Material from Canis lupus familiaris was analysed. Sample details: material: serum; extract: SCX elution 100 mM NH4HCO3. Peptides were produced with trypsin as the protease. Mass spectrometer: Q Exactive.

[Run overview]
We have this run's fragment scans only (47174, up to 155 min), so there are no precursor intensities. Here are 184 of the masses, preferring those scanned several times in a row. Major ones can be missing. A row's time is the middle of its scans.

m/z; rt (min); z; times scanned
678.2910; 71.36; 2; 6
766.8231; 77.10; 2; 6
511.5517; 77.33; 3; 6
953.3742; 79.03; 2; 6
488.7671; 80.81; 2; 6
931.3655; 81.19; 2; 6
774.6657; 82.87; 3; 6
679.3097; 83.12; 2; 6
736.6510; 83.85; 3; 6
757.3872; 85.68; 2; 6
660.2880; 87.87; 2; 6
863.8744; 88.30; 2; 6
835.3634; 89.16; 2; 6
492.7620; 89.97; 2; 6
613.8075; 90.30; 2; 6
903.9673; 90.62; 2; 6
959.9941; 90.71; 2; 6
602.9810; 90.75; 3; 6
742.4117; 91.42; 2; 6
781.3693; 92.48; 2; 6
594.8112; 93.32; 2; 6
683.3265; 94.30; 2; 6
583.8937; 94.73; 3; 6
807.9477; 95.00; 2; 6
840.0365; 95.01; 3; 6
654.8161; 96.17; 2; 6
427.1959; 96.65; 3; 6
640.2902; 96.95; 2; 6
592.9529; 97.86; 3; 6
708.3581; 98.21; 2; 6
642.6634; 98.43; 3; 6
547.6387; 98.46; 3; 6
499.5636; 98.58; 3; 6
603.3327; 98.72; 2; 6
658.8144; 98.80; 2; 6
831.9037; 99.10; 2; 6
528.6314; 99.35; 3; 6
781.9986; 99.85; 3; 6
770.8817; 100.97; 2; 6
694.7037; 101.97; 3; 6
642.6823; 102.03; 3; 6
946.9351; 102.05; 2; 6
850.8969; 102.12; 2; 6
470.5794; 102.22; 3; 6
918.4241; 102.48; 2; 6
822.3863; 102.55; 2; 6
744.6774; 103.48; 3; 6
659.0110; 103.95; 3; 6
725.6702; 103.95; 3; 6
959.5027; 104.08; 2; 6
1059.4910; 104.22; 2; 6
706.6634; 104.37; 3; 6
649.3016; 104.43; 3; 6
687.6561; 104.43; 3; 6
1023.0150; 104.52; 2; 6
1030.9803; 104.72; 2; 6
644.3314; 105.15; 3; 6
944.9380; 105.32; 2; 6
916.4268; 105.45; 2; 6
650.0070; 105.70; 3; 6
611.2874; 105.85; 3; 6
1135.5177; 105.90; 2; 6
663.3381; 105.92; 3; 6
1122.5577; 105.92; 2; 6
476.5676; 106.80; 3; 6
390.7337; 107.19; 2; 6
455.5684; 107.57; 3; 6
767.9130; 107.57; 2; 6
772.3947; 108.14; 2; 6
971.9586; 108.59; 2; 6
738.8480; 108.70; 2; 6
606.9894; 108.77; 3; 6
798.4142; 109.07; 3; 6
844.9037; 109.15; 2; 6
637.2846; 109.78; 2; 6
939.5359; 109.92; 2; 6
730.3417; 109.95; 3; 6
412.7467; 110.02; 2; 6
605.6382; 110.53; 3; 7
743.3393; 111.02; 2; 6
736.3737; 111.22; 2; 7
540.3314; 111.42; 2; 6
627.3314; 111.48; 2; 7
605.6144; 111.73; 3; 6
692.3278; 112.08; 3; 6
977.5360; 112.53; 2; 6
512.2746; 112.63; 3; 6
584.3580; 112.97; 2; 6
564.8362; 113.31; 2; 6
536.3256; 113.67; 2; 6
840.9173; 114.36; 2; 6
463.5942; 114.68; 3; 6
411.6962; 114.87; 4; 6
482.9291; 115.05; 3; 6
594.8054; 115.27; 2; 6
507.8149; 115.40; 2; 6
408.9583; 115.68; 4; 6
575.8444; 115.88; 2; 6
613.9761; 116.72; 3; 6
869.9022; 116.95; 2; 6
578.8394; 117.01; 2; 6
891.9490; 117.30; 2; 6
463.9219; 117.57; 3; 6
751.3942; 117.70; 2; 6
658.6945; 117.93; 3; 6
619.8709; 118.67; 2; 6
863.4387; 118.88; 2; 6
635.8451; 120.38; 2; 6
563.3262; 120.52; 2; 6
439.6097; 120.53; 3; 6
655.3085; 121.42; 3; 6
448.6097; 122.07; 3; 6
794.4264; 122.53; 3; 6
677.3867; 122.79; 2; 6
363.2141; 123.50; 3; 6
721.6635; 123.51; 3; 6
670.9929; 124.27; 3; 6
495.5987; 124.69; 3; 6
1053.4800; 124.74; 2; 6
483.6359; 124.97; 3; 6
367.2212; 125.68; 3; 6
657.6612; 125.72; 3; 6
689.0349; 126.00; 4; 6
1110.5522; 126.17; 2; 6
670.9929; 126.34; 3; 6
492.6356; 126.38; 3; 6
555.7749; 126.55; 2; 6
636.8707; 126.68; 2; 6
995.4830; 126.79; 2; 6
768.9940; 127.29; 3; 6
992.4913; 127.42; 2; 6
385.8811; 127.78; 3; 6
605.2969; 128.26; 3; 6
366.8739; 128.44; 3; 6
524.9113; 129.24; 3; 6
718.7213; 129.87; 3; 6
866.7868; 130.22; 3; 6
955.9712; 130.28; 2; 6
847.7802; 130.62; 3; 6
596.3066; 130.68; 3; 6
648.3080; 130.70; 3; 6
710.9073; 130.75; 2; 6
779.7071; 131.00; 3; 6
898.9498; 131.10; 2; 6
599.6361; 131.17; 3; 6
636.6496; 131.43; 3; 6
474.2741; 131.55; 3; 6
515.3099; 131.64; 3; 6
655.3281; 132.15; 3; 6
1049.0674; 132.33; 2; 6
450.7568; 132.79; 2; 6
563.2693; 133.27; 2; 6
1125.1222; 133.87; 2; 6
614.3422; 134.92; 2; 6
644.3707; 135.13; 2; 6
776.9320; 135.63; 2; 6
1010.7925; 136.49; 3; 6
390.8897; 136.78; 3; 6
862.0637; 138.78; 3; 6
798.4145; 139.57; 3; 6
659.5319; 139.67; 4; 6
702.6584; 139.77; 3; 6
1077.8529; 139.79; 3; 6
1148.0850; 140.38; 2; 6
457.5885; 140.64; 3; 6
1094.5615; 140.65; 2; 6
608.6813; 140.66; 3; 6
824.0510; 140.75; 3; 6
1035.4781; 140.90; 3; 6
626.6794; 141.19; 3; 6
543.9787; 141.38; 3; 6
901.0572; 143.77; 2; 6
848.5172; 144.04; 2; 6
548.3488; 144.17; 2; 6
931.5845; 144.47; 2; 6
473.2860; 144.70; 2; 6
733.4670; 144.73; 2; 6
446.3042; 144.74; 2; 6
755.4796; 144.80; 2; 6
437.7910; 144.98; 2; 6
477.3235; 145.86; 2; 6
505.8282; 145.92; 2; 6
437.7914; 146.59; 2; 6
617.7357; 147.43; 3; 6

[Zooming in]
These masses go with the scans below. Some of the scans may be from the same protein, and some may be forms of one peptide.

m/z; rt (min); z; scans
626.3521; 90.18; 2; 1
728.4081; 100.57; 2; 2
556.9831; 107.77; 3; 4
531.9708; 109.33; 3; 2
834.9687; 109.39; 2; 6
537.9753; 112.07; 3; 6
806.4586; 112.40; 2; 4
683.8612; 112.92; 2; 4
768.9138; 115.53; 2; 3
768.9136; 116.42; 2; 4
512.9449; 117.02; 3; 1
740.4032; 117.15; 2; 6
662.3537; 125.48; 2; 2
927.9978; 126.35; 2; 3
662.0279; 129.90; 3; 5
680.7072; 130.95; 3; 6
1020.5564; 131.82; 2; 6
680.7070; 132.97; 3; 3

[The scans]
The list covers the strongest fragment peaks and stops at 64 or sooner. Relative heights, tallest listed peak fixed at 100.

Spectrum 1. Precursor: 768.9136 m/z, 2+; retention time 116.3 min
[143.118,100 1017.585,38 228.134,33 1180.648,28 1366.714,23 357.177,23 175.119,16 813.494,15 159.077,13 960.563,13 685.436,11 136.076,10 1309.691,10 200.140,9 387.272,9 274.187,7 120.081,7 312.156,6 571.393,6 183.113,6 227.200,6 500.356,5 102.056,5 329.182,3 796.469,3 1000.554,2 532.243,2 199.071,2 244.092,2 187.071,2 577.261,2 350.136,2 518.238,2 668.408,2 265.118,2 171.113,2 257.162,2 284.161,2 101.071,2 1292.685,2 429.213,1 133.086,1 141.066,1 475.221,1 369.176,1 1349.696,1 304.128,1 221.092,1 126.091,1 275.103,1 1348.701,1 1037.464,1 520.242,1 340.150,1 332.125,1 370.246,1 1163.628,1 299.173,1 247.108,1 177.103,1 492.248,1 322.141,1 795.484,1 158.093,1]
Candidate: [Carbamidomethyl]-LGEYGFQNALLVR - 0.45 or [Carbamidomethyl]-LGEYGFQNALIVR - 0.45
Source protein: Albumin (ALB, P49822)
Interpreted peaks (best match):
101.071  immonium Q
102.056  immonium E
120.081  immonium F
136.076  immonium Y
143.118  a(1)
158.093  y(1)-NH3
159.077  int(GE-CO)
171.113  b(1)
175.119  y(1)
187.071  int(GE)
200.140  a(2)
221.092  int(YG)
228.134  b(2)
257.162  y(2)-NH3
274.187  y(2)
299.173  int(NAL)
329.182  a(3)
332.125  int(GEY-H2O)
350.136  int(GEY)
357.177  b(3)
370.246  y(3)-NH3
387.272  y(3)
492.248  a(4)
500.356  y(4)
520.242  b(4)
571.393  y(5)
577.261  b(5)
668.408  y(6)-NH3
685.436  y(6)
796.469  y(7)-NH3
813.494  y(7)
960.563  y(8)
1000.554  y(9)-NH3
1017.585  y(9)
1037.464  b(9)
1163.628  y(10)-NH3
1180.648  y(10)
1309.691  y(11)
1348.701  y(12)-H2O
1349.696  y(12)-NH3
1366.714  y(12)

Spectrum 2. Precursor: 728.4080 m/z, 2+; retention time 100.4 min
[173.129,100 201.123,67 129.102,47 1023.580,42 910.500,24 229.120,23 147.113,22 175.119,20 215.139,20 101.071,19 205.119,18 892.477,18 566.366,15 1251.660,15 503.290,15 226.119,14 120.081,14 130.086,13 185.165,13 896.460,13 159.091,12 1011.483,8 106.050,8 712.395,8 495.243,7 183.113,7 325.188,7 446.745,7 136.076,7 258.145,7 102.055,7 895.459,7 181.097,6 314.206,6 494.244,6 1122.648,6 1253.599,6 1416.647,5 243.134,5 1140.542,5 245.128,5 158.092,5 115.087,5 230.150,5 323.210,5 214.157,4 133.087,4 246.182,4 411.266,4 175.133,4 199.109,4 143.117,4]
Candidate: KAPQVSTPTLVEVS - 0.90
Source protein: Albumin (ALB, P49822)
Interpreted peaks:
101.071  immonium Q
102.055  immonium E
106.050  y(1)
183.113  b(2)-NH3
205.119  y(2)
314.206  int(TLV)
325.188  int(PQV)
446.745  b(9)-H2O++
503.290  b(10)-H2O++
712.395  b(7)
892.477  b(9)-H2O
910.500  b(9)
1023.580  b(10)
1122.648  b(11)

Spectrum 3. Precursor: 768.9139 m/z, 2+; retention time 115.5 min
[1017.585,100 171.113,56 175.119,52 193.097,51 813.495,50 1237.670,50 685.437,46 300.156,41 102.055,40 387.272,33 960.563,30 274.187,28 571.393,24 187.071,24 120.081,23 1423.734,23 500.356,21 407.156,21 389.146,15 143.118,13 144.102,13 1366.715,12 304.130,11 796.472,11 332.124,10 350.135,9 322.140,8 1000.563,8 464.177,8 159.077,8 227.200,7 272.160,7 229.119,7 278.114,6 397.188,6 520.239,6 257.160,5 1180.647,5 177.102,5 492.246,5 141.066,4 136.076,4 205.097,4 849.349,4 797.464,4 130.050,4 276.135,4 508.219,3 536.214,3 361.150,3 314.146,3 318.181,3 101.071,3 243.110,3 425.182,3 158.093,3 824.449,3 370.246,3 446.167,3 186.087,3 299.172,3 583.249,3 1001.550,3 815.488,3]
Candidate: no reliable match

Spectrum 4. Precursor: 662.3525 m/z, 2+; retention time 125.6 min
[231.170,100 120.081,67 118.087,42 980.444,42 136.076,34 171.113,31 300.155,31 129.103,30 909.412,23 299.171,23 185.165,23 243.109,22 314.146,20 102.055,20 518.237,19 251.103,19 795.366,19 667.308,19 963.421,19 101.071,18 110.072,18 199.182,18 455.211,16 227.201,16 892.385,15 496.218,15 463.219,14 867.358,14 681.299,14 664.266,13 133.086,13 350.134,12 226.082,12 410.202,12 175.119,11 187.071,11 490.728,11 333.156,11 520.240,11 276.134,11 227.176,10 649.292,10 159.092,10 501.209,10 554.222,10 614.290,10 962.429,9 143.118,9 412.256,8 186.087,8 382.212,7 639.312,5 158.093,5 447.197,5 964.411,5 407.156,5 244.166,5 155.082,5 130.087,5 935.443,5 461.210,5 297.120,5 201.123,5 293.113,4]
Candidate: LGEYGFQNALLV - 0.50 or LGEYGFQNALIV - 0.50
Source protein: Albumin (ALB, P49822)
Interpreted peaks (best match):
101.071  immonium Q
102.055  immonium E
118.087  y(1)
120.081  immonium F
136.076  immonium Y
143.118  a(2)
158.093  int(NA-CO)
171.113  b(2)
186.087  int(NA)
187.071  int(GE)
199.182  int(LL-CO)
227.176  int(LL)
231.170  y(2)
243.109  int(QN)
276.134  int(FQ)
293.113  int(EY)
299.171  int(NAL)
300.155  b(3)
314.146  int(QNA)
333.156  int(GFQ)
350.134  int(GEY)
407.156  int(GEYG)
412.256  int(NALL)
447.197  int(GFQN)
463.219  b(4)
496.218  int(YGFQ)
520.240  b(5)
639.312  a(6)
649.292  b(6)-H2O
667.308  b(6)
795.366  b(7)
892.385  b(8)-NH3
909.412  b(8)
962.429  b(9)-H2O
963.421  b(9)-NH3
980.444  b(9)

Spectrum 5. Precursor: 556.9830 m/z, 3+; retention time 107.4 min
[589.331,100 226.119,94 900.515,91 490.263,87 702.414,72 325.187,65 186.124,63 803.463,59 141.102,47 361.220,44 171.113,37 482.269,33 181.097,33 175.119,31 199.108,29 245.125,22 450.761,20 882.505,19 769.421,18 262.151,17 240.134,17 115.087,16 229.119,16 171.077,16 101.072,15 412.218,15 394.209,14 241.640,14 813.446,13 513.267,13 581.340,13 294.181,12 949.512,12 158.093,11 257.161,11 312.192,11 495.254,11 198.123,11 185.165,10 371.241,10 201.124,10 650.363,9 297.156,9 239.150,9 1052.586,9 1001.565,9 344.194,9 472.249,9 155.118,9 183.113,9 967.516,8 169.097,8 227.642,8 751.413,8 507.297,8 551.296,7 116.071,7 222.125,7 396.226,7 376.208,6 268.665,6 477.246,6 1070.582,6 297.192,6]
Candidate: [Carbamidomethyl]-KAPQVSTPTLVEVSR - 0.80 or K[Carbamidomethyl]APQVSTPTLVEVSR - 0.05
Source protein: Albumin (ALB, P49822)
Interpreted peaks (best match):
101.072  immonium Q
158.093  y(1)-NH3
169.097  b(3)-NH3++
171.113  int(TP-CO)
175.119  y(1)
181.097  int(TP-H2O)
186.124  b(1)
198.123  int(PQ-CO)
199.108  int(TP)
201.124  int(VE-CO)
226.119  int(PQ)
229.119  int(VE)
239.150  b(2)-H2O
240.134  b(2)-NH3
241.640  b(4)++
245.125  y(2)-NH3
257.161  b(2)
262.151  y(2)
294.181  int(PTL-H2O)
297.156  int(APQ)
312.192  int(PTL)
325.187  int(PQV)
344.194  y(3)-NH3
361.220  y(3)
376.208  b(7)-H2O++
396.226  int(APQV)
412.218  int(PQVS)
450.761  y(8)++
472.249  y(4)-H2O
482.269  b(4)
490.263  y(4)
513.267  int(PQVST)
581.340  b(5)
589.331  y(5)
650.363  b(6)-H2O
702.414  y(6)
751.413  b(7)-H2O
769.421  b(7)
803.463  y(7)
882.505  y(8)-H2O
900.515  y(8)
949.512  b(9)-H2O
967.516  b(9)
1001.565  y(9)
1070.582  y(10)-H2O

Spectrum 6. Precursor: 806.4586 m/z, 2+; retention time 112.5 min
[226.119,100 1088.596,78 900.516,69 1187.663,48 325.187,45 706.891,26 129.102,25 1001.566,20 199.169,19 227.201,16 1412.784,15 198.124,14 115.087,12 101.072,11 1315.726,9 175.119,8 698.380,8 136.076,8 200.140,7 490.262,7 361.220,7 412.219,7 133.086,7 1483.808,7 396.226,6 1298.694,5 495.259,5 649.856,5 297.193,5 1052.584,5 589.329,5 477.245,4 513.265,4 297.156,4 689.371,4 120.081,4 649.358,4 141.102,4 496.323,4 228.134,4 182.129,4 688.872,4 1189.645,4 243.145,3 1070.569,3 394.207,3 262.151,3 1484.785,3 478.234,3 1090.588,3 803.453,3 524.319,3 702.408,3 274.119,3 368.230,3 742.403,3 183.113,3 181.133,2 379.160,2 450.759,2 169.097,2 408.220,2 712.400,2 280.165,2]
Compared with scan 2, the neutral mass is about 156.10 Da heavier. Shared peaks include scan 2's b(7). Moved by the same mass: scan 2's y(1) to 262.151 (y(2) here), y(2) to 361.220 (y(3) here).
Candidate: KAPQVSTPTLVEVSR - 0.99
Source protein: Albumin (ALB, P49822)
Interpreted peaks:
101.072  immonium Q
141.102  int(AP-CO)
169.097  int(AP)
175.119  y(1)
182.129  b(2)-H2O
183.113  b(2)-NH3
198.124  int(PQ-CO)
200.140  b(2)
226.119  int(PQ)
228.134  int(QV)
262.151  y(2)
280.165  b(3)-NH3
297.156  int(APQ)
297.193  b(3)
325.187  int(PQV)
361.220  y(3)
396.226  b(8)-H2O++
408.220  b(4)-NH3
412.219  int(PQVS)
450.759  y(8)++
490.262  y(4)
496.323  a(5)
513.265  int(PQVST)
524.319  b(5)
589.329  y(5)
649.358  y(12)-H2O++
649.856  y(12)-NH3++
698.380  y(13)-NH3++
702.408  y(6)
706.891  y(13)++
712.400  b(7)
742.403  y(14)++
900.516  y(8)
1001.566  y(9)
1088.596  y(10)
1187.663  y(11)
1298.694  y(12)-NH3
1315.726  y(12)
1412.784  y(13)
1483.808  y(14)

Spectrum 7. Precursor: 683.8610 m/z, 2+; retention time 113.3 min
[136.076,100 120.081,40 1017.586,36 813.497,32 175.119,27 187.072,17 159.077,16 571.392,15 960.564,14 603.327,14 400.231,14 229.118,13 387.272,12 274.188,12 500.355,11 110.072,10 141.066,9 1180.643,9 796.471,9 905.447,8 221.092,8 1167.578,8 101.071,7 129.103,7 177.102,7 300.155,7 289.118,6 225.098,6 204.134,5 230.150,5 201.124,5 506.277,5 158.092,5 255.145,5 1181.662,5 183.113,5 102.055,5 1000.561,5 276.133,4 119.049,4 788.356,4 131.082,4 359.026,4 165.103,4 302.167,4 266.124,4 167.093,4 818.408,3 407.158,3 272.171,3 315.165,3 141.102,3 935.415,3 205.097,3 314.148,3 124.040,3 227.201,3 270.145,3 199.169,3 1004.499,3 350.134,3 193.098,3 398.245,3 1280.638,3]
Candidate: GEYGFQNALLVR - 0.50 or GEYGFQNALIVR - 0.50
Source protein: Albumin (ALB, P49822)
Interpreted peaks (best match):
101.071  immonium Q
102.055  immonium E
120.081  immonium F
136.076  immonium Y
158.092  y(1)-NH3
159.077  a(2)
175.119  y(1)
177.102  int(GF-CO)
187.072  b(2)
193.098  int(YG-CO)
205.097  int(GF)
221.092  int(YG)
274.188  y(2)
276.133  int(FQ)
314.148  int(QNA)
350.134  b(3)
387.272  y(3)
407.158  b(4)
500.355  y(4)
571.392  y(5)
796.471  y(7)-NH3
813.497  y(7)
960.564  y(8)
1000.561  y(9)-NH3
1017.586  y(9)
1180.643  y(10)

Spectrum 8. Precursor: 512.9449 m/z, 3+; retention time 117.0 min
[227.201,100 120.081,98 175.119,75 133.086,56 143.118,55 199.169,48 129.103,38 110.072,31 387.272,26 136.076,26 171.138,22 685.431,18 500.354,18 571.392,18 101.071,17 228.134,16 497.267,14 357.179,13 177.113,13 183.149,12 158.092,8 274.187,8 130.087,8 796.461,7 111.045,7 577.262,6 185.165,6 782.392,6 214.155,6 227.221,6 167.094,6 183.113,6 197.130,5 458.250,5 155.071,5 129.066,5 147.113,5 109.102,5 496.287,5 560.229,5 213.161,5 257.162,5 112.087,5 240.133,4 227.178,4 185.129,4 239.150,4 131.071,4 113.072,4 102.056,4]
Candidate: [Carbamidomethyl]-LGEYGFQNALLVR - 0.35 or [Carbamidomethyl]-LGEYGFQNALIVR - 0.35
Source protein: Albumin (ALB, P49822), if the peptide is right
Interpreted peaks (best match):
101.071  immonium Q
102.056  immonium E
112.087  immonium R-NH3
120.081  immonium F
136.076  immonium Y
143.118  a(1)
158.092  y(1)-NH3
175.119  y(1)
185.129  int(AL)
185.165  int(LV-CO)
213.161  int(LV)
227.178  int(LL)
228.134  b(2)
257.162  y(2)-NH3
274.187  y(2)
357.179  b(3)
387.272  y(3)
500.354  y(4)
571.392  y(5)
577.262  b(5)
685.431  y(6)
796.461  y(7)-NH3

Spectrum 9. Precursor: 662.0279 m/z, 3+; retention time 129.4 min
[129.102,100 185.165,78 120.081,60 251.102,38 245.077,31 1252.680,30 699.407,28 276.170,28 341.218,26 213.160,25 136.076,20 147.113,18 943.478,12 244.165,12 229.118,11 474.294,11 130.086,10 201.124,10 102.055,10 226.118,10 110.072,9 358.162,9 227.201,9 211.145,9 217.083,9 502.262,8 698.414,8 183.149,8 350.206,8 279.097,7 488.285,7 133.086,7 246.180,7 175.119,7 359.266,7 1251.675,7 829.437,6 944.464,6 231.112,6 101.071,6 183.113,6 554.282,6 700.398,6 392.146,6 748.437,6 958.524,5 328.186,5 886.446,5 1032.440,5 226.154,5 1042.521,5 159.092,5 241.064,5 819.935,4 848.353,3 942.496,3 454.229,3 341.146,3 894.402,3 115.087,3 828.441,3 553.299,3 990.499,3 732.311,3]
Candidate: VLDEFKPLVDEPQN[Deamidated]LVK - 0.98
Source protein: Albumin (ALB, P49822)
Interpreted peaks:
101.071  immonium Q
102.055  immonium E
120.081  immonium F
129.102  y(1)-H2O
130.086  y(1)-NH3
147.113  y(1)
185.165  a(2)
213.160  b(2)
246.180  y(2)
328.186  b(3)
341.146  int(PQN[Deamidated])
350.206  y(6)++
358.162  int(LDE)
359.266  y(3)
392.146  int(DEF)
454.229  int(PQN[Deamidated]L)
474.294  y(4)
553.299  int(PQN[Deamidated]LV)
554.282  int(PLVDE)
699.407  y(6)
819.935  y(14)-H2O++
828.441  y(7)
829.437  b(7)
886.446  y(15)++
943.478  y(8)
1042.521  y(9)
1252.680  y(11)

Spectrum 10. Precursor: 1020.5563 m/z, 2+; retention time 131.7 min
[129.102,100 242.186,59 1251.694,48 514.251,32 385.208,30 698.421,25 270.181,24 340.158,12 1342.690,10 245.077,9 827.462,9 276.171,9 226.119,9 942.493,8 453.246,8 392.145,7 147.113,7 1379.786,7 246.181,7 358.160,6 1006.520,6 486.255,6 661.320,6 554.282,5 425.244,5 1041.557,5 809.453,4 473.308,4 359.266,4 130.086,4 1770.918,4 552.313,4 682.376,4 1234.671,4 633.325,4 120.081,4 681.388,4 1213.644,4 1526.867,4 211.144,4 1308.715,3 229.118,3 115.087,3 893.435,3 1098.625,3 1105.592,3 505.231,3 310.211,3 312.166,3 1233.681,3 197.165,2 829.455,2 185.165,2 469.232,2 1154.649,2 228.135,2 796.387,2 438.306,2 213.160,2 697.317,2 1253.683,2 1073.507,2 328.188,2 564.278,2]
Relative to scan 9, the neutral mass is about 56.04 Da heavier. The peaks in common include scan 9's y(1), y(2) and y(3).
Candidate: [Carbamidomethyl]-VLDEFKPLVDEPQNLVK - 0.75
Source protein: Albumin (ALB, P49822), if the peptide is right
Interpreted peaks:
120.081  immonium F
129.102  a(1)
130.086  y(1)-NH3
147.113  y(1)
185.165  int(LV-CO)
211.144  int(PL)
213.160  int(LV)
226.119  int(PQ)
228.135  int(NL)
229.118  int(LD)
242.186  a(2)
245.077  int(DE)
246.181  y(2)
270.181  b(2)
276.171  int(FK)
310.211  int(PLV)
328.188  int(LVD)
358.160  int(LDE)
359.266  y(3)
385.208  b(3)
392.145  int(DEF)
438.306  int(KPLV)
453.246  int(PQNL)
473.308  y(4)
486.255  a(4)
505.231  int(LDEF)
514.251  b(4)
552.313  int(PQNLV)
554.282  int(PLVDE)
633.325  a(5)
661.320  b(5)
681.388  y(6)-NH3
698.421  y(6)
809.453  y(7)-H2O
827.462  y(7)
942.493  y(8)
1041.557  y(9)
1098.625  b(9)
1154.649  y(10)
1213.644  b(10)
1233.681  y(11)-H2O
1234.671  y(11)-NH3
1251.694  y(11)
1342.690  b(11)
1379.786  y(12)
1526.867  y(13)
1770.918  y(15)

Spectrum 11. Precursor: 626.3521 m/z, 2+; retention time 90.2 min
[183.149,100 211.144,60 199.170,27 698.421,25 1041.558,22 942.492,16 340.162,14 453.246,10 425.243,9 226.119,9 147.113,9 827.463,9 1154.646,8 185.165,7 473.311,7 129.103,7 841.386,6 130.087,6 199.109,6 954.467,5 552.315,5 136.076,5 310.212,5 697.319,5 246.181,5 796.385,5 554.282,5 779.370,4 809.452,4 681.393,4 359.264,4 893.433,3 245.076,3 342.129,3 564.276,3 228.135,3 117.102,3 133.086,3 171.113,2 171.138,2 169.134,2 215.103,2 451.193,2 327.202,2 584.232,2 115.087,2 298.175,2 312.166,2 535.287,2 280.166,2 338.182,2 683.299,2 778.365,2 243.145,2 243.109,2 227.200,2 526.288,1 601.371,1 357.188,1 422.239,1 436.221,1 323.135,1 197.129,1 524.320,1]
Compared with scan 9, the neutral mass is about 732.37 Da lighter. The peaks in common include scan 9's y(1), y(2) and y(3).
Candidate: PLVDEPQNLVK - 0.99
Source protein: Albumin (ALB, P49822)
Interpreted peaks:
129.103  y(1)-H2O
130.087  y(1)-NH3
147.113  y(1)
183.149  a(2)
211.144  b(2)
215.103  int(VD)
226.119  int(PQ)
228.135  int(NL)
243.109  int(QN)
245.076  int(DE)
246.181  y(2)
310.212  b(3)
327.202  int(NLV)
340.162  int(PQN)
342.129  int(DEP)
359.264  y(3)
425.243  b(4)
453.246  int(PQNL)
473.311  y(4)
526.288  a(5)
552.315  int(PQNLV)
554.282  b(5)
601.371  y(5)
681.393  y(6)-NH3
698.421  y(6)
809.452  y(7)-H2O
827.463  y(7)
893.433  b(8)
942.492  y(8)
1041.558  y(9)
1154.646  y(10)

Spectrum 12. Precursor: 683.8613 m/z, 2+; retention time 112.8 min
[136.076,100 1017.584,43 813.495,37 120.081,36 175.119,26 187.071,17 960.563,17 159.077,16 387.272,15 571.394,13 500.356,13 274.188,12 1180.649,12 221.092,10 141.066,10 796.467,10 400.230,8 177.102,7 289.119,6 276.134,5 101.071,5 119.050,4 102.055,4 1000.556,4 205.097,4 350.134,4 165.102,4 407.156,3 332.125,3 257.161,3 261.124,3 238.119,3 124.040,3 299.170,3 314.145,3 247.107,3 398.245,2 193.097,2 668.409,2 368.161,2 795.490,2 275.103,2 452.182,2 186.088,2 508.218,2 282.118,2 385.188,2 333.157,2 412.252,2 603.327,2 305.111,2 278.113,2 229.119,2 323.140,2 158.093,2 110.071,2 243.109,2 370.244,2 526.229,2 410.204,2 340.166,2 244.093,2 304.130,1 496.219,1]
Candidate: GEYGFQNALLVR - 0.50 or GEYGFQNALIVR - 0.50
Source protein: Albumin (ALB, P49822)
Interpreted peaks (best match):
101.071  immonium Q
102.055  immonium E
120.081  immonium F
136.076  immonium Y
158.093  y(1)-NH3
159.077  a(2)
175.119  y(1)
177.102  int(GF-CO)
186.088  int(NA)
187.071  b(2)
193.097  int(YG-CO)
205.097  int(GF)
221.092  int(YG)
243.109  int(QN)
257.161  y(2)-NH3
274.188  y(2)
276.134  int(FQ)
299.170  int(NAL)
314.145  int(QNA)
332.125  b(3)-H2O
333.157  int(GFQ)
350.134  b(3)
368.161  int(YGF)
370.244  y(3)-NH3
387.272  y(3)
407.156  b(4)
412.252  int(NALL)
496.219  int(YGFQ)
500.356  y(4)
571.394  y(5)
668.409  y(6)-NH3
796.467  y(7)-NH3
813.495  y(7)
960.563  y(8)
1000.556  y(9)-NH3
1017.584  y(9)
1180.649  y(10)

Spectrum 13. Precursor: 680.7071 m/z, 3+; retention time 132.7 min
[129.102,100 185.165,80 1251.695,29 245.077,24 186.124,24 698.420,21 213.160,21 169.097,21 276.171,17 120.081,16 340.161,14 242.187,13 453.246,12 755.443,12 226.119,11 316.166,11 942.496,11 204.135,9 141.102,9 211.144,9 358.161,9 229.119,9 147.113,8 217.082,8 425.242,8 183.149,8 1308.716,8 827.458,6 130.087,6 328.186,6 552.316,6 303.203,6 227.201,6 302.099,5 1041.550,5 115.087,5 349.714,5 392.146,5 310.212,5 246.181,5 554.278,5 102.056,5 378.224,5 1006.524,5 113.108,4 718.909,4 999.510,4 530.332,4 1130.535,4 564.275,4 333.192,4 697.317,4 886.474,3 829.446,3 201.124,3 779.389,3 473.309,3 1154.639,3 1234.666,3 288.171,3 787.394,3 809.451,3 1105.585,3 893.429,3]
Relative to scan 9, this peptide measures about 56.04 Da heavier. Recurring here: that scan's b(2), b(3), y(1) and y(2).
Candidate: VLDEFK[Carbamidomethyl]PLVDEPQNLVK - 0.65 or VLDE[Carbamidomethyl]FKPLVDEPQNLVK - 0.10
Source protein: Albumin (ALB, P49822), if the peptide is right
Interpreted peaks (best match):
102.056  immonium E
120.081  immonium F
129.102  y(1)-H2O
130.087  y(1)-NH3
147.113  y(1)
185.165  a(2)
213.160  b(2)
246.181  y(2)
310.212  int(PLV)
328.186  b(3)
340.161  int(PQN)
349.714  y(6)++
358.161  int(LDE)
392.146  int(DEF)
425.242  int(PLVD)
453.246  int(PQNL)
473.309  y(4)
552.316  int(PQNLV)
698.420  y(6)
718.909  y(12)++
809.451  y(7)-H2O
827.458  y(7)
886.474  b(7)
942.496  y(8)
1041.550  y(9)
1154.639  y(10)
1234.666  y(11)-NH3
1251.695  y(11)

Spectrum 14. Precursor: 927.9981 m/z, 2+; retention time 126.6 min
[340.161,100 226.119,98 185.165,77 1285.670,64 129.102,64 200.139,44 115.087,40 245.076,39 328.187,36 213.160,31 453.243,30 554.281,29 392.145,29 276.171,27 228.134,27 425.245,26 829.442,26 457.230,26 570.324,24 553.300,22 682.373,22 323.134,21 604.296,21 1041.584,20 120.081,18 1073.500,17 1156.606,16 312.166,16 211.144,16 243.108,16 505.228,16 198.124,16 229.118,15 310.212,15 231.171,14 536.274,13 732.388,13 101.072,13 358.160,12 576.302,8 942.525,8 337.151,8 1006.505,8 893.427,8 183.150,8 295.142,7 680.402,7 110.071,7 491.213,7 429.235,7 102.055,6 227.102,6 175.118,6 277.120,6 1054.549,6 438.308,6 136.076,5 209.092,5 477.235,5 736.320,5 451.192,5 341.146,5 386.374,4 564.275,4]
Compared with scan 9, the neutral mass is about 129.08 Da lighter. Shared peaks include that scan's b(2), b(3) and b(7). Shifted by that mass: scan 9's y(6) to 570.324 (y(5) here).
Candidate: VLDEFKPLVDEPQNLV - 0.99
Source protein: Albumin (ALB, P49822)
Interpreted peaks:
101.072  immonium Q
102.055  immonium E
120.081  immonium F
185.165  a(2)
213.160  b(2)
231.171  y(2)
310.212  int(PLV)
328.187  b(3)
340.161  int(PQN)
358.160  int(LDE)
392.145  int(DEF)
429.235  a(4)
438.308  int(KPLV)
453.243  int(PQNL)
457.230  b(4)
505.228  int(LDEF)
553.300  y(5)-NH3
554.281  int(PLVDE)
570.324  y(5)
576.302  a(5)
604.296  b(5)
732.388  b(6)
829.442  b(7)
942.525  b(8)
1041.584  b(9)
1156.606  b(10)
1285.670  b(11)

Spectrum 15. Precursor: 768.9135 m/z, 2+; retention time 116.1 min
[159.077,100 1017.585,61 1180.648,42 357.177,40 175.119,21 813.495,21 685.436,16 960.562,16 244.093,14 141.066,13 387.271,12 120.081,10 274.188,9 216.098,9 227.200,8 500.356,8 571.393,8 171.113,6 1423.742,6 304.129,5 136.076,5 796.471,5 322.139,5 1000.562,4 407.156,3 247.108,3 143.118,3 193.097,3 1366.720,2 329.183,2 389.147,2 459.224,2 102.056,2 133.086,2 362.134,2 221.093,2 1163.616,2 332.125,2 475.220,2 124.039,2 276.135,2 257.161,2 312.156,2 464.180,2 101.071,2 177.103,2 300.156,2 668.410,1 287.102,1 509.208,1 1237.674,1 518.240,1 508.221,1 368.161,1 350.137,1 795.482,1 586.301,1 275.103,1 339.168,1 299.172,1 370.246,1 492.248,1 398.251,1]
Candidate: LGE[Carbamidomethyl]YGFQNALLVR - 0.35 or LGE[Carbamidomethyl]YGFQNALIVR - 0.35
Source protein: Albumin (ALB, P49822), if the peptide is right
Interpreted peaks (best match):
101.071  immonium Q
120.081  immonium F
136.076  immonium Y
143.118  a(2)
171.113  b(2)
175.119  y(1)
193.097  int(YG-CO)
216.098  int(GE[Carbamidomethyl]-CO)
221.093  int(YG)
244.093  int(GE[Carbamidomethyl])
257.161  y(2)-NH3
274.188  y(2)
276.135  int(FQ)
299.172  int(NAL)
322.139  int(E[Carbamidomethyl]Y-CO)
329.183  a(3)
332.125  int(E[Carbamidomethyl]Y-H2O)
339.168  b(3)-H2O
350.137  int(E[Carbamidomethyl]Y)
357.177  b(3)
368.161  int(YGF)
370.246  y(3)-NH3
387.271  y(3)
389.147  int(GE[Carbamidomethyl]Y-H2O)
407.156  int(GE[Carbamidomethyl]Y)
464.180  int(GE[Carbamidomethyl]YG)
500.356  y(4)
571.393  y(5)
668.410  y(6)-NH3
685.436  y(6)
796.471  y(7)-NH3
813.495  y(7)
960.562  y(8)
1000.562  y(9)-NH3
1017.585  y(9)
1163.616  y(10)-NH3
1180.648  y(10)
1366.720  y(11)
1423.742  y(12)

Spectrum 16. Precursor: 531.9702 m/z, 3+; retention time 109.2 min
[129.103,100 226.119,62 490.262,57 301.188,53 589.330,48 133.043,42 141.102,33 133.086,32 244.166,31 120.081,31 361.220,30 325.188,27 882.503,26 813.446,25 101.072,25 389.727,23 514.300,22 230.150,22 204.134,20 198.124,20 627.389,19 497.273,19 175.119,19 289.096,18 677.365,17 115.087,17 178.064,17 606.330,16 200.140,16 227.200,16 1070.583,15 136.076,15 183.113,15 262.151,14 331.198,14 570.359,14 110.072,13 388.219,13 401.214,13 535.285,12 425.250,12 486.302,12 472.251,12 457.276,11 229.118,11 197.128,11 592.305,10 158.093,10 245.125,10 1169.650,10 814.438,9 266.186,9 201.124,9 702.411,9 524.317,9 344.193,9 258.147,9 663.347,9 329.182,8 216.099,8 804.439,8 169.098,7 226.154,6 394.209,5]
Compared with scan 6, the neutral mass is about 18.01 Da lighter. Recurring here: scan 6's b(2), b(5), y(1), y(2), y(3), y(4), y(5) and y(6). Moved by the same mass: scan 6's y(8) to 882.503, y(10) to 1070.583, y(11) to 1169.650.
Candidate: KAPQVSTPT[Dehydrated]LVEVSR - 0.50 or KAPQVS[Dehydrated]TPTLVEVSR - 0.20 or KAPQVST[Dehydrated]PTLVEVSR - 0.15
Source protein: Albumin (ALB, P49822)
Interpreted peaks (best match):
101.072  immonium Q
158.093  y(1)-NH3
175.119  y(1)
183.113  b(2)-NH3
200.140  b(2)
245.125  y(2)-NH3
262.151  y(2)
325.188  int(PQV)
344.193  y(3)-NH3
361.220  y(3)
425.250  b(4)
472.251  y(4)-H2O
490.262  y(4)
524.317  b(5)
589.330  y(5)
702.411  y(6)
882.503  y(8)
1070.583  y(10)
1169.650  y(11)

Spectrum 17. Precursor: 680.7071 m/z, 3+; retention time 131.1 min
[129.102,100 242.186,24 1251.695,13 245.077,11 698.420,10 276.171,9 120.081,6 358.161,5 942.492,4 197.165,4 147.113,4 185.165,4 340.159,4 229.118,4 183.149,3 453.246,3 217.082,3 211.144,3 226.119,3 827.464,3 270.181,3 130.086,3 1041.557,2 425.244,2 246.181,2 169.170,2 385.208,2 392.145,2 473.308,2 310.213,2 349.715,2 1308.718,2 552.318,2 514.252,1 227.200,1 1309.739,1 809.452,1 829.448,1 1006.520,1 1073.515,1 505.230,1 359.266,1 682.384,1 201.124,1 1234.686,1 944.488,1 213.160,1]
Relative to scan 9, the neutral mass is about 56.04 Da heavier. Shared peaks include scan 9's y(1), y(2) and y(3).
Candidate: [Carbamidomethyl]-VLDEFKPLVDEPQNLVK - 0.70
Source protein: Albumin (ALB, P49822), if the peptide is right
Interpreted peaks:
120.081  immonium F
129.102  a(1)
130.086  y(1)-NH3
147.113  y(1)
183.149  int(PL-CO)
185.165  int(LV-CO)
201.124  int(LD-CO)
211.144  int(PL)
213.160  int(LV)
217.082  int(DE-CO)
226.119  int(PQ)
229.118  int(LD)
242.186  a(2)
245.077  int(DE)
246.181  y(2)
270.181  b(2)
276.171  int(FK)
310.213  int(PLV)
349.715  y(6)++
358.161  int(LDE)
359.266  y(3)
385.208  b(3)
392.145  int(DEF)
453.246  int(PQNL)
473.308  y(4)
505.230  int(LDEF)
514.252  b(4)
552.318  int(PQNLV)
698.420  y(6)
809.452  y(7)-H2O
827.464  y(7)
942.492  y(8)
1041.557  y(9)
1251.695  y(11)

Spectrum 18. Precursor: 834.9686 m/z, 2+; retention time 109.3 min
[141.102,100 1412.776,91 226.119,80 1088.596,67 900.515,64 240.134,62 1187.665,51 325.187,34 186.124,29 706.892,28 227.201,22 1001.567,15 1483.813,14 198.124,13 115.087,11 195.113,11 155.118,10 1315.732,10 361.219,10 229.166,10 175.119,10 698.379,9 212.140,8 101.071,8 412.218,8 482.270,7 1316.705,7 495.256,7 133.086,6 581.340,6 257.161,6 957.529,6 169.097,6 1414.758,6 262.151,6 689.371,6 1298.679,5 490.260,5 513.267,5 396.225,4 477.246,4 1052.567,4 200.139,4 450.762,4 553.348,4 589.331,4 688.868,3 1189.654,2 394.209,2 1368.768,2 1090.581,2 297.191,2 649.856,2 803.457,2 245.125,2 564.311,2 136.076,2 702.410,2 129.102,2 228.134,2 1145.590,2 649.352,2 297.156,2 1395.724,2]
Compared with scan 6, this peptide measures about 57.02 Da heavier. Recurring here: scan 6's y(8)++, y(9), y(10), y(11), y(12), y(13), y(13)++ and y(14). Shifted by that mass: scan 6's b(2) to 257.161, b(5) to 581.340.
Candidate: [Carbamidomethyl]-KAPQVSTPTLVEVSR - 0.85 or K[Carbamidomethyl]APQVSTPTLVEVSR - 0.05
Source protein: Albumin (ALB, P49822)
Interpreted peaks (best match):
101.071  immonium Q
141.102  int(AP-CO)
169.097  int(AP)
175.119  y(1)
186.124  b(1)
198.124  int(PQ-CO)
200.139  int(QV-CO)
226.119  int(PQ)
228.134  int(QV)
229.166  a(2)
240.134  b(2)-NH3
245.125  y(2)-NH3
257.161  b(2)
262.151  y(2)
297.156  int(APQ)
325.187  int(PQV)
361.219  y(3)
396.225  int(APQV)
412.218  int(PQVS)
450.762  y(8)++
482.270  b(4)
490.260  y(4)
513.267  int(PQVST)
553.348  a(5)
564.311  b(5)-NH3
581.340  b(5)
589.331  y(5)
649.856  y(12)-NH3++
698.379  y(13)-NH3++
702.410  y(6)
706.892  y(13)++
803.457  y(7)
900.515  y(8)
1001.567  y(9)
1088.596  y(10)
1187.665  y(11)
1315.732  y(12)
1412.776  y(13)
1483.813  y(14)

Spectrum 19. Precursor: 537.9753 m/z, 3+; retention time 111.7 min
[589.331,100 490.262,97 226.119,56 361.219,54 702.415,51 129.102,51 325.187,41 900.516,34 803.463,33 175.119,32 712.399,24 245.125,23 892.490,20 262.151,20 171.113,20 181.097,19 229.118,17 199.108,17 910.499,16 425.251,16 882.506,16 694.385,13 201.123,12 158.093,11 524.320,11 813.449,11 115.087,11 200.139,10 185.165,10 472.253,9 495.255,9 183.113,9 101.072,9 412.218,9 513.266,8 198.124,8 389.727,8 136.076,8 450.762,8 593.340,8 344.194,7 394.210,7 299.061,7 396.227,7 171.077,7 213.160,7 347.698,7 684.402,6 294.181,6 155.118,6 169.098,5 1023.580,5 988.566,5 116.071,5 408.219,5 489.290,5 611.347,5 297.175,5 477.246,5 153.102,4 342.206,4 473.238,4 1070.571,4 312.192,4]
The same neutral mass as scan 6, at another charge. Recurring here: scan 6's y(1), y(2), y(3), y(4), y(5), y(6), y(8) and y(8)++.
Candidate: KAPQVSTPTLVEVSR - 0.99
Source protein: Albumin (ALB, P49822)
Interpreted peaks:
101.072  immonium Q
158.093  y(1)-NH3
169.098  int(AP)
171.113  int(TP-CO)
175.119  y(1)
181.097  int(TP-H2O)
183.113  b(2)-NH3
185.165  int(LV-CO)
198.124  int(PQ-CO)
199.108  int(TP)
200.139  b(2)
201.123  int(VE-CO)
213.160  int(LV)
226.119  int(PQ)
229.118  int(VE)
245.125  y(2)-NH3
262.151  y(2)
294.181  int(PTL-H2O)
297.175  b(6)-H2O++
312.192  int(PTL)
325.187  int(PQV)
344.194  y(3)-NH3
347.698  b(7)-H2O++
361.219  y(3)
396.227  b(8)-H2O++
412.218  int(PQVS)
425.251  b(4)
450.762  y(8)++
472.253  y(4)-H2O
473.238  y(4)-NH3
490.262  y(4)
513.266  int(PQVST)
524.320  b(5)
589.331  y(5)
593.340  b(6)-H2O
611.347  b(6)
684.402  y(6)-H2O
694.385  b(7)-H2O
702.415  y(6)
712.399  b(7)
803.463  y(7)
882.506  y(8)-H2O
892.490  b(9)-H2O
900.516  y(8)
910.499  b(9)
1023.580  b(10)

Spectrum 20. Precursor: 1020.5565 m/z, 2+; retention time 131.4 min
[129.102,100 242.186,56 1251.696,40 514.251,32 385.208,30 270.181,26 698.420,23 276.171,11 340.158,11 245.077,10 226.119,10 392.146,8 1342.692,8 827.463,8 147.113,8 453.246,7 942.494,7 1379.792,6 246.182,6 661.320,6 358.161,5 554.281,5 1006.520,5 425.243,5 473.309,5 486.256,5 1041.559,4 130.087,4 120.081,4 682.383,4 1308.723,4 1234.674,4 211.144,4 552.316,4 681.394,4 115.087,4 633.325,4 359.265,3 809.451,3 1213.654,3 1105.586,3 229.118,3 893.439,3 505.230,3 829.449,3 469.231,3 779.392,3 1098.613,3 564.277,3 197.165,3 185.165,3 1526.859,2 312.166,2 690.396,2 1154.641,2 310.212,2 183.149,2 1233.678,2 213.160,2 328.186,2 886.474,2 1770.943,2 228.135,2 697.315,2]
Compared with scan 9, the neutral mass is about 56.04 Da heavier. Shared peaks include that scan's y(1), y(2) and y(3).
Candidate: [Carbamidomethyl]-VLDEFKPLVDEPQNLVK - 0.75
Source protein: Albumin (ALB, P49822), if the peptide is right
Interpreted peaks:
120.081  immonium F
129.102  a(1)
130.087  y(1)-NH3
147.113  y(1)
183.149  int(PL-CO)
185.165  int(LV-CO)
211.144  int(PL)
213.160  int(LV)
226.119  int(PQ)
228.135  int(NL)
229.118  int(LD)
242.186  a(2)
245.077  int(DE)
246.182  y(2)
270.181  b(2)
276.171  int(FK)
310.212  int(PLV)
328.186  int(LVD)
358.161  int(LDE)
359.265  y(3)
385.208  b(3)
392.146  int(DEF)
425.243  int(PLVD)
453.246  int(PQNL)
473.309  y(4)
486.256  a(4)
505.230  int(LDEF)
514.251  b(4)
552.316  int(PQNLV)
554.281  int(PLVDE)
633.325  a(5)
661.320  b(5)
681.394  y(6)-NH3
690.396  y(12)++
698.420  y(6)
809.451  y(7)-H2O
827.463  y(7)
886.474  b(7)
942.494  y(8)
1041.559  y(9)
1098.613  b(9)
1154.641  y(10)
1213.654  b(10)
1233.678  y(11)-H2O
1234.674  y(11)-NH3
1251.696  y(11)
1342.692  b(11)
1379.792  y(12)
1526.859  y(13)
1770.943  y(15)

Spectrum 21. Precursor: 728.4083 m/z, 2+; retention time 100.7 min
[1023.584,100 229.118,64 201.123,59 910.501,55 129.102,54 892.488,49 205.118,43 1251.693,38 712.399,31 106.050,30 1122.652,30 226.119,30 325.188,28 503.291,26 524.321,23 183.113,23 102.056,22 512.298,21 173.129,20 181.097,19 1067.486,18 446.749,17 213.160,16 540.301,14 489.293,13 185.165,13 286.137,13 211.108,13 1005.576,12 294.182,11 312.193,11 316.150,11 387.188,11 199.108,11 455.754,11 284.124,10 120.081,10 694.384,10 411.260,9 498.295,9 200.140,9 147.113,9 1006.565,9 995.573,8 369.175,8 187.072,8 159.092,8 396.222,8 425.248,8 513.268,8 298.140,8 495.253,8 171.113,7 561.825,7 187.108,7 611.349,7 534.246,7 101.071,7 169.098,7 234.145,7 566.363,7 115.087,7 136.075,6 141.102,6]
The same precursor as scan 2 and at about the same time. Recurring here: that scan's b(7), b(9), b(10), b(11), y(1) and y(2).
Candidate: KAPQVSTPTLVEVS - 0.99
Source protein: Albumin (ALB, P49822)
Interpreted peaks:
101.071  immonium Q
102.056  immonium E
106.050  y(1)
141.102  int(AP-CO)
169.098  int(AP)
171.113  int(TP-CO)
181.097  int(TP-H2O)
183.113  b(2)-NH3
185.165  int(LV-CO)
187.108  y(2)-H2O
199.108  int(TP)
200.140  b(2)
201.123  int(VE-CO)
205.118  y(2)
211.108  int(VE-H2O)
213.160  int(LV)
226.119  int(PQ)
229.118  int(VE)
294.182  int(PTL-H2O)
312.193  int(PTL)
316.150  y(3)-H2O
325.188  int(PQV)
387.188  int(STPT)
396.222  b(8)-H2O++
411.260  int(PTLV)
425.248  b(4)
446.749  b(9)-H2O++
455.754  b(9)++
503.291  b(10)-H2O++
512.298  b(10)++
513.268  int(PQVST)
524.321  b(5)
540.301  int(PTLVE)
561.825  b(11)++
611.349  b(6)
694.384  b(7)-H2O
712.399  b(7)
892.488  b(9)-H2O
910.501  b(9)
1005.576  b(10)-H2O
1006.565  b(10)-NH3
1023.584  b(10)
1122.652  b(11)
1251.693  b(12)

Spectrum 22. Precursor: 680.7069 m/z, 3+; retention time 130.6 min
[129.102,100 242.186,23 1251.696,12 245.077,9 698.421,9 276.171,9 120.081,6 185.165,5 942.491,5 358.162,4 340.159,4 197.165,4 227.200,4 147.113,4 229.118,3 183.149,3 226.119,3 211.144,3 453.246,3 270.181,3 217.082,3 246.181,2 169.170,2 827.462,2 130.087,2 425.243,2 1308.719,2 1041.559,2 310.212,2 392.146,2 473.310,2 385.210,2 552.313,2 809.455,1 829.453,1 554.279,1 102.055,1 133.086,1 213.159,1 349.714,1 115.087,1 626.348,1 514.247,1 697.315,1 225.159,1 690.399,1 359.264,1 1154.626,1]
Compared with scan 9, this peptide measures about 56.04 Da heavier. Shared peaks include scan 9's y(1), y(2) and y(3).
Candidate: [Carbamidomethyl]-VLDEFKPLVDEPQNLVK - 0.70
Source protein: Albumin (ALB, P49822), if the peptide is right
Interpreted peaks:
102.055  immonium E
120.081  immonium F
129.102  a(1)
130.087  y(1)-NH3
147.113  y(1)
183.149  int(PL-CO)
185.165  int(LV-CO)
211.144  int(PL)
213.159  int(LV)
217.082  int(DE-CO)
226.119  int(PQ)
229.118  int(LD)
242.186  a(2)
245.077  int(DE)
246.181  y(2)
270.181  b(2)
276.171  int(FK)
310.212  int(PLV)
340.159  int(PQN)
349.714  y(6)++
358.162  int(LDE)
359.264  y(3)
385.210  b(3)
392.146  int(DEF)
425.243  int(PLVD)
453.246  int(PQNL)
473.310  y(4)
514.247  b(4)
552.313  int(PQNLV)
554.279  int(PLVDE)
626.348  y(11)++
690.399  y(12)++
698.421  y(6)
809.455  y(7)-H2O
827.462  y(7)
942.491  y(8)
1041.559  y(9)
1251.696  y(11)

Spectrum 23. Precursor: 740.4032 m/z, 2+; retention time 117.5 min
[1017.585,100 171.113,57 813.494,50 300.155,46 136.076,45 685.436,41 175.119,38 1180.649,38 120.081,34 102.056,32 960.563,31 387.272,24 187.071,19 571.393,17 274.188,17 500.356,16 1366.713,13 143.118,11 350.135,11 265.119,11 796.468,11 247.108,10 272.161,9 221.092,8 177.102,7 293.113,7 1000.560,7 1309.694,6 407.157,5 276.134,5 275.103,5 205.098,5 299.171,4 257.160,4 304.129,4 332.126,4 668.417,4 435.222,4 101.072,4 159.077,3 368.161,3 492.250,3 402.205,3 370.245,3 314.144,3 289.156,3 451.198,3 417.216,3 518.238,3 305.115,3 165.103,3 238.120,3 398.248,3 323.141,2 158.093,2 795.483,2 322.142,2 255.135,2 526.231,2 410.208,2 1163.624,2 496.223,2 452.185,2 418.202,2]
Candidate: LGEYGFQNALLVR - 0.50 or LGEYGFQNALIVR - 0.45
Source protein: Albumin (ALB, P49822)
Interpreted peaks (best match):
101.072  immonium Q
102.056  immonium E
120.081  immonium F
136.076  immonium Y
143.118  a(2)
158.093  y(1)-NH3
159.077  int(GE-CO)
171.113  b(2)
175.119  y(1)
177.102  int(GF-CO)
187.071  int(GE)
205.098  int(GF)
221.092  int(YG)
257.160  y(2)-NH3
265.119  int(EY-CO)
272.161  a(3)
274.188  y(2)
275.103  int(EY-H2O)
276.134  int(FQ)
293.113  int(EY)
299.171  int(NAL)
300.155  b(3)
314.144  int(QNA)
332.126  int(GEY-H2O)
350.135  int(GEY)
368.161  int(YGF)
370.245  y(3)-NH3
387.272  y(3)
407.157  int(GEYG)
496.223  int(YGFQ)
500.356  y(4)
571.393  y(5)
685.436  y(6)
796.468  y(7)-NH3
813.494  y(7)
960.563  y(8)
1000.560  y(9)-NH3
1017.585  y(9)
1163.624  y(10)-NH3
1180.649  y(10)
1309.694  y(11)
1366.713  y(12)

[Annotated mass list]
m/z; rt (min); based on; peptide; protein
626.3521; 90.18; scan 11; PLVDEPQNLVK; ALB
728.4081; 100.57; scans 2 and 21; KAPQVSTPTLVEVS; ALB
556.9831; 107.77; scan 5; [Carbamidomethyl]-KAPQVSTPTLVEVSR (site uncertain); ALB
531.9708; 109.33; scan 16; KAPQVSTPT[Dehydrated]LVEVSR (site uncertain); ALB
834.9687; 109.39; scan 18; [Carbamidomethyl]-KAPQVSTPTLVEVSR (site uncertain); ALB
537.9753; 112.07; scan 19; KAPQVSTPTLVEVSR; ALB
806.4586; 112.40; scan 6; KAPQVSTPTLVEVSR; ALB
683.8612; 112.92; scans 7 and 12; GEYGFQNALLVR (I or L uncertain); ALB
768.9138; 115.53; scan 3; unlabelled; -
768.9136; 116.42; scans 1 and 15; [Carbamidomethyl]-LGEYGFQNALLVR (I or L uncertain); ALB
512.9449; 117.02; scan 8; [Carbamidomethyl]-LGEYGFQNALLVR (only a guess); ALB, if the peptide is right
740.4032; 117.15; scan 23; LGEYGFQNALLVR (I or L uncertain); ALB
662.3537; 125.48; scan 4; LGEYGFQNALLV (I or L uncertain); ALB
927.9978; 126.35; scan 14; VLDEFKPLVDEPQNLV; ALB
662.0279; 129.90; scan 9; VLDEFKPLVDEPQN[Deamidated]LVK; ALB
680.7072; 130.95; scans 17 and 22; [Carbamidomethyl]-VLDEFKPLVDEPQNLVK (uncertain); ALB, if the peptide is right
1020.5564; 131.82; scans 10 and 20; [Carbamidomethyl]-VLDEFKPLVDEPQNLVK (uncertain); ALB, if the peptide is right
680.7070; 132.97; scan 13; VLDEFK[Carbamidomethyl]PLVDEPQNLVK (uncertain); ALB, if the peptide is right

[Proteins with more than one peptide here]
- Scans 1, 2, 4, 5, 6, 7, 9, 11, 12, 14, 16, 18, 19, 21 and 23: 8 peptides of Albumin (ALB, P49822). These scans cover residues 397-413, 422-434 and 438-452 of its 608 residues. Scans 8, 10, 13, 15, 17, 20 and 22 may belong here too.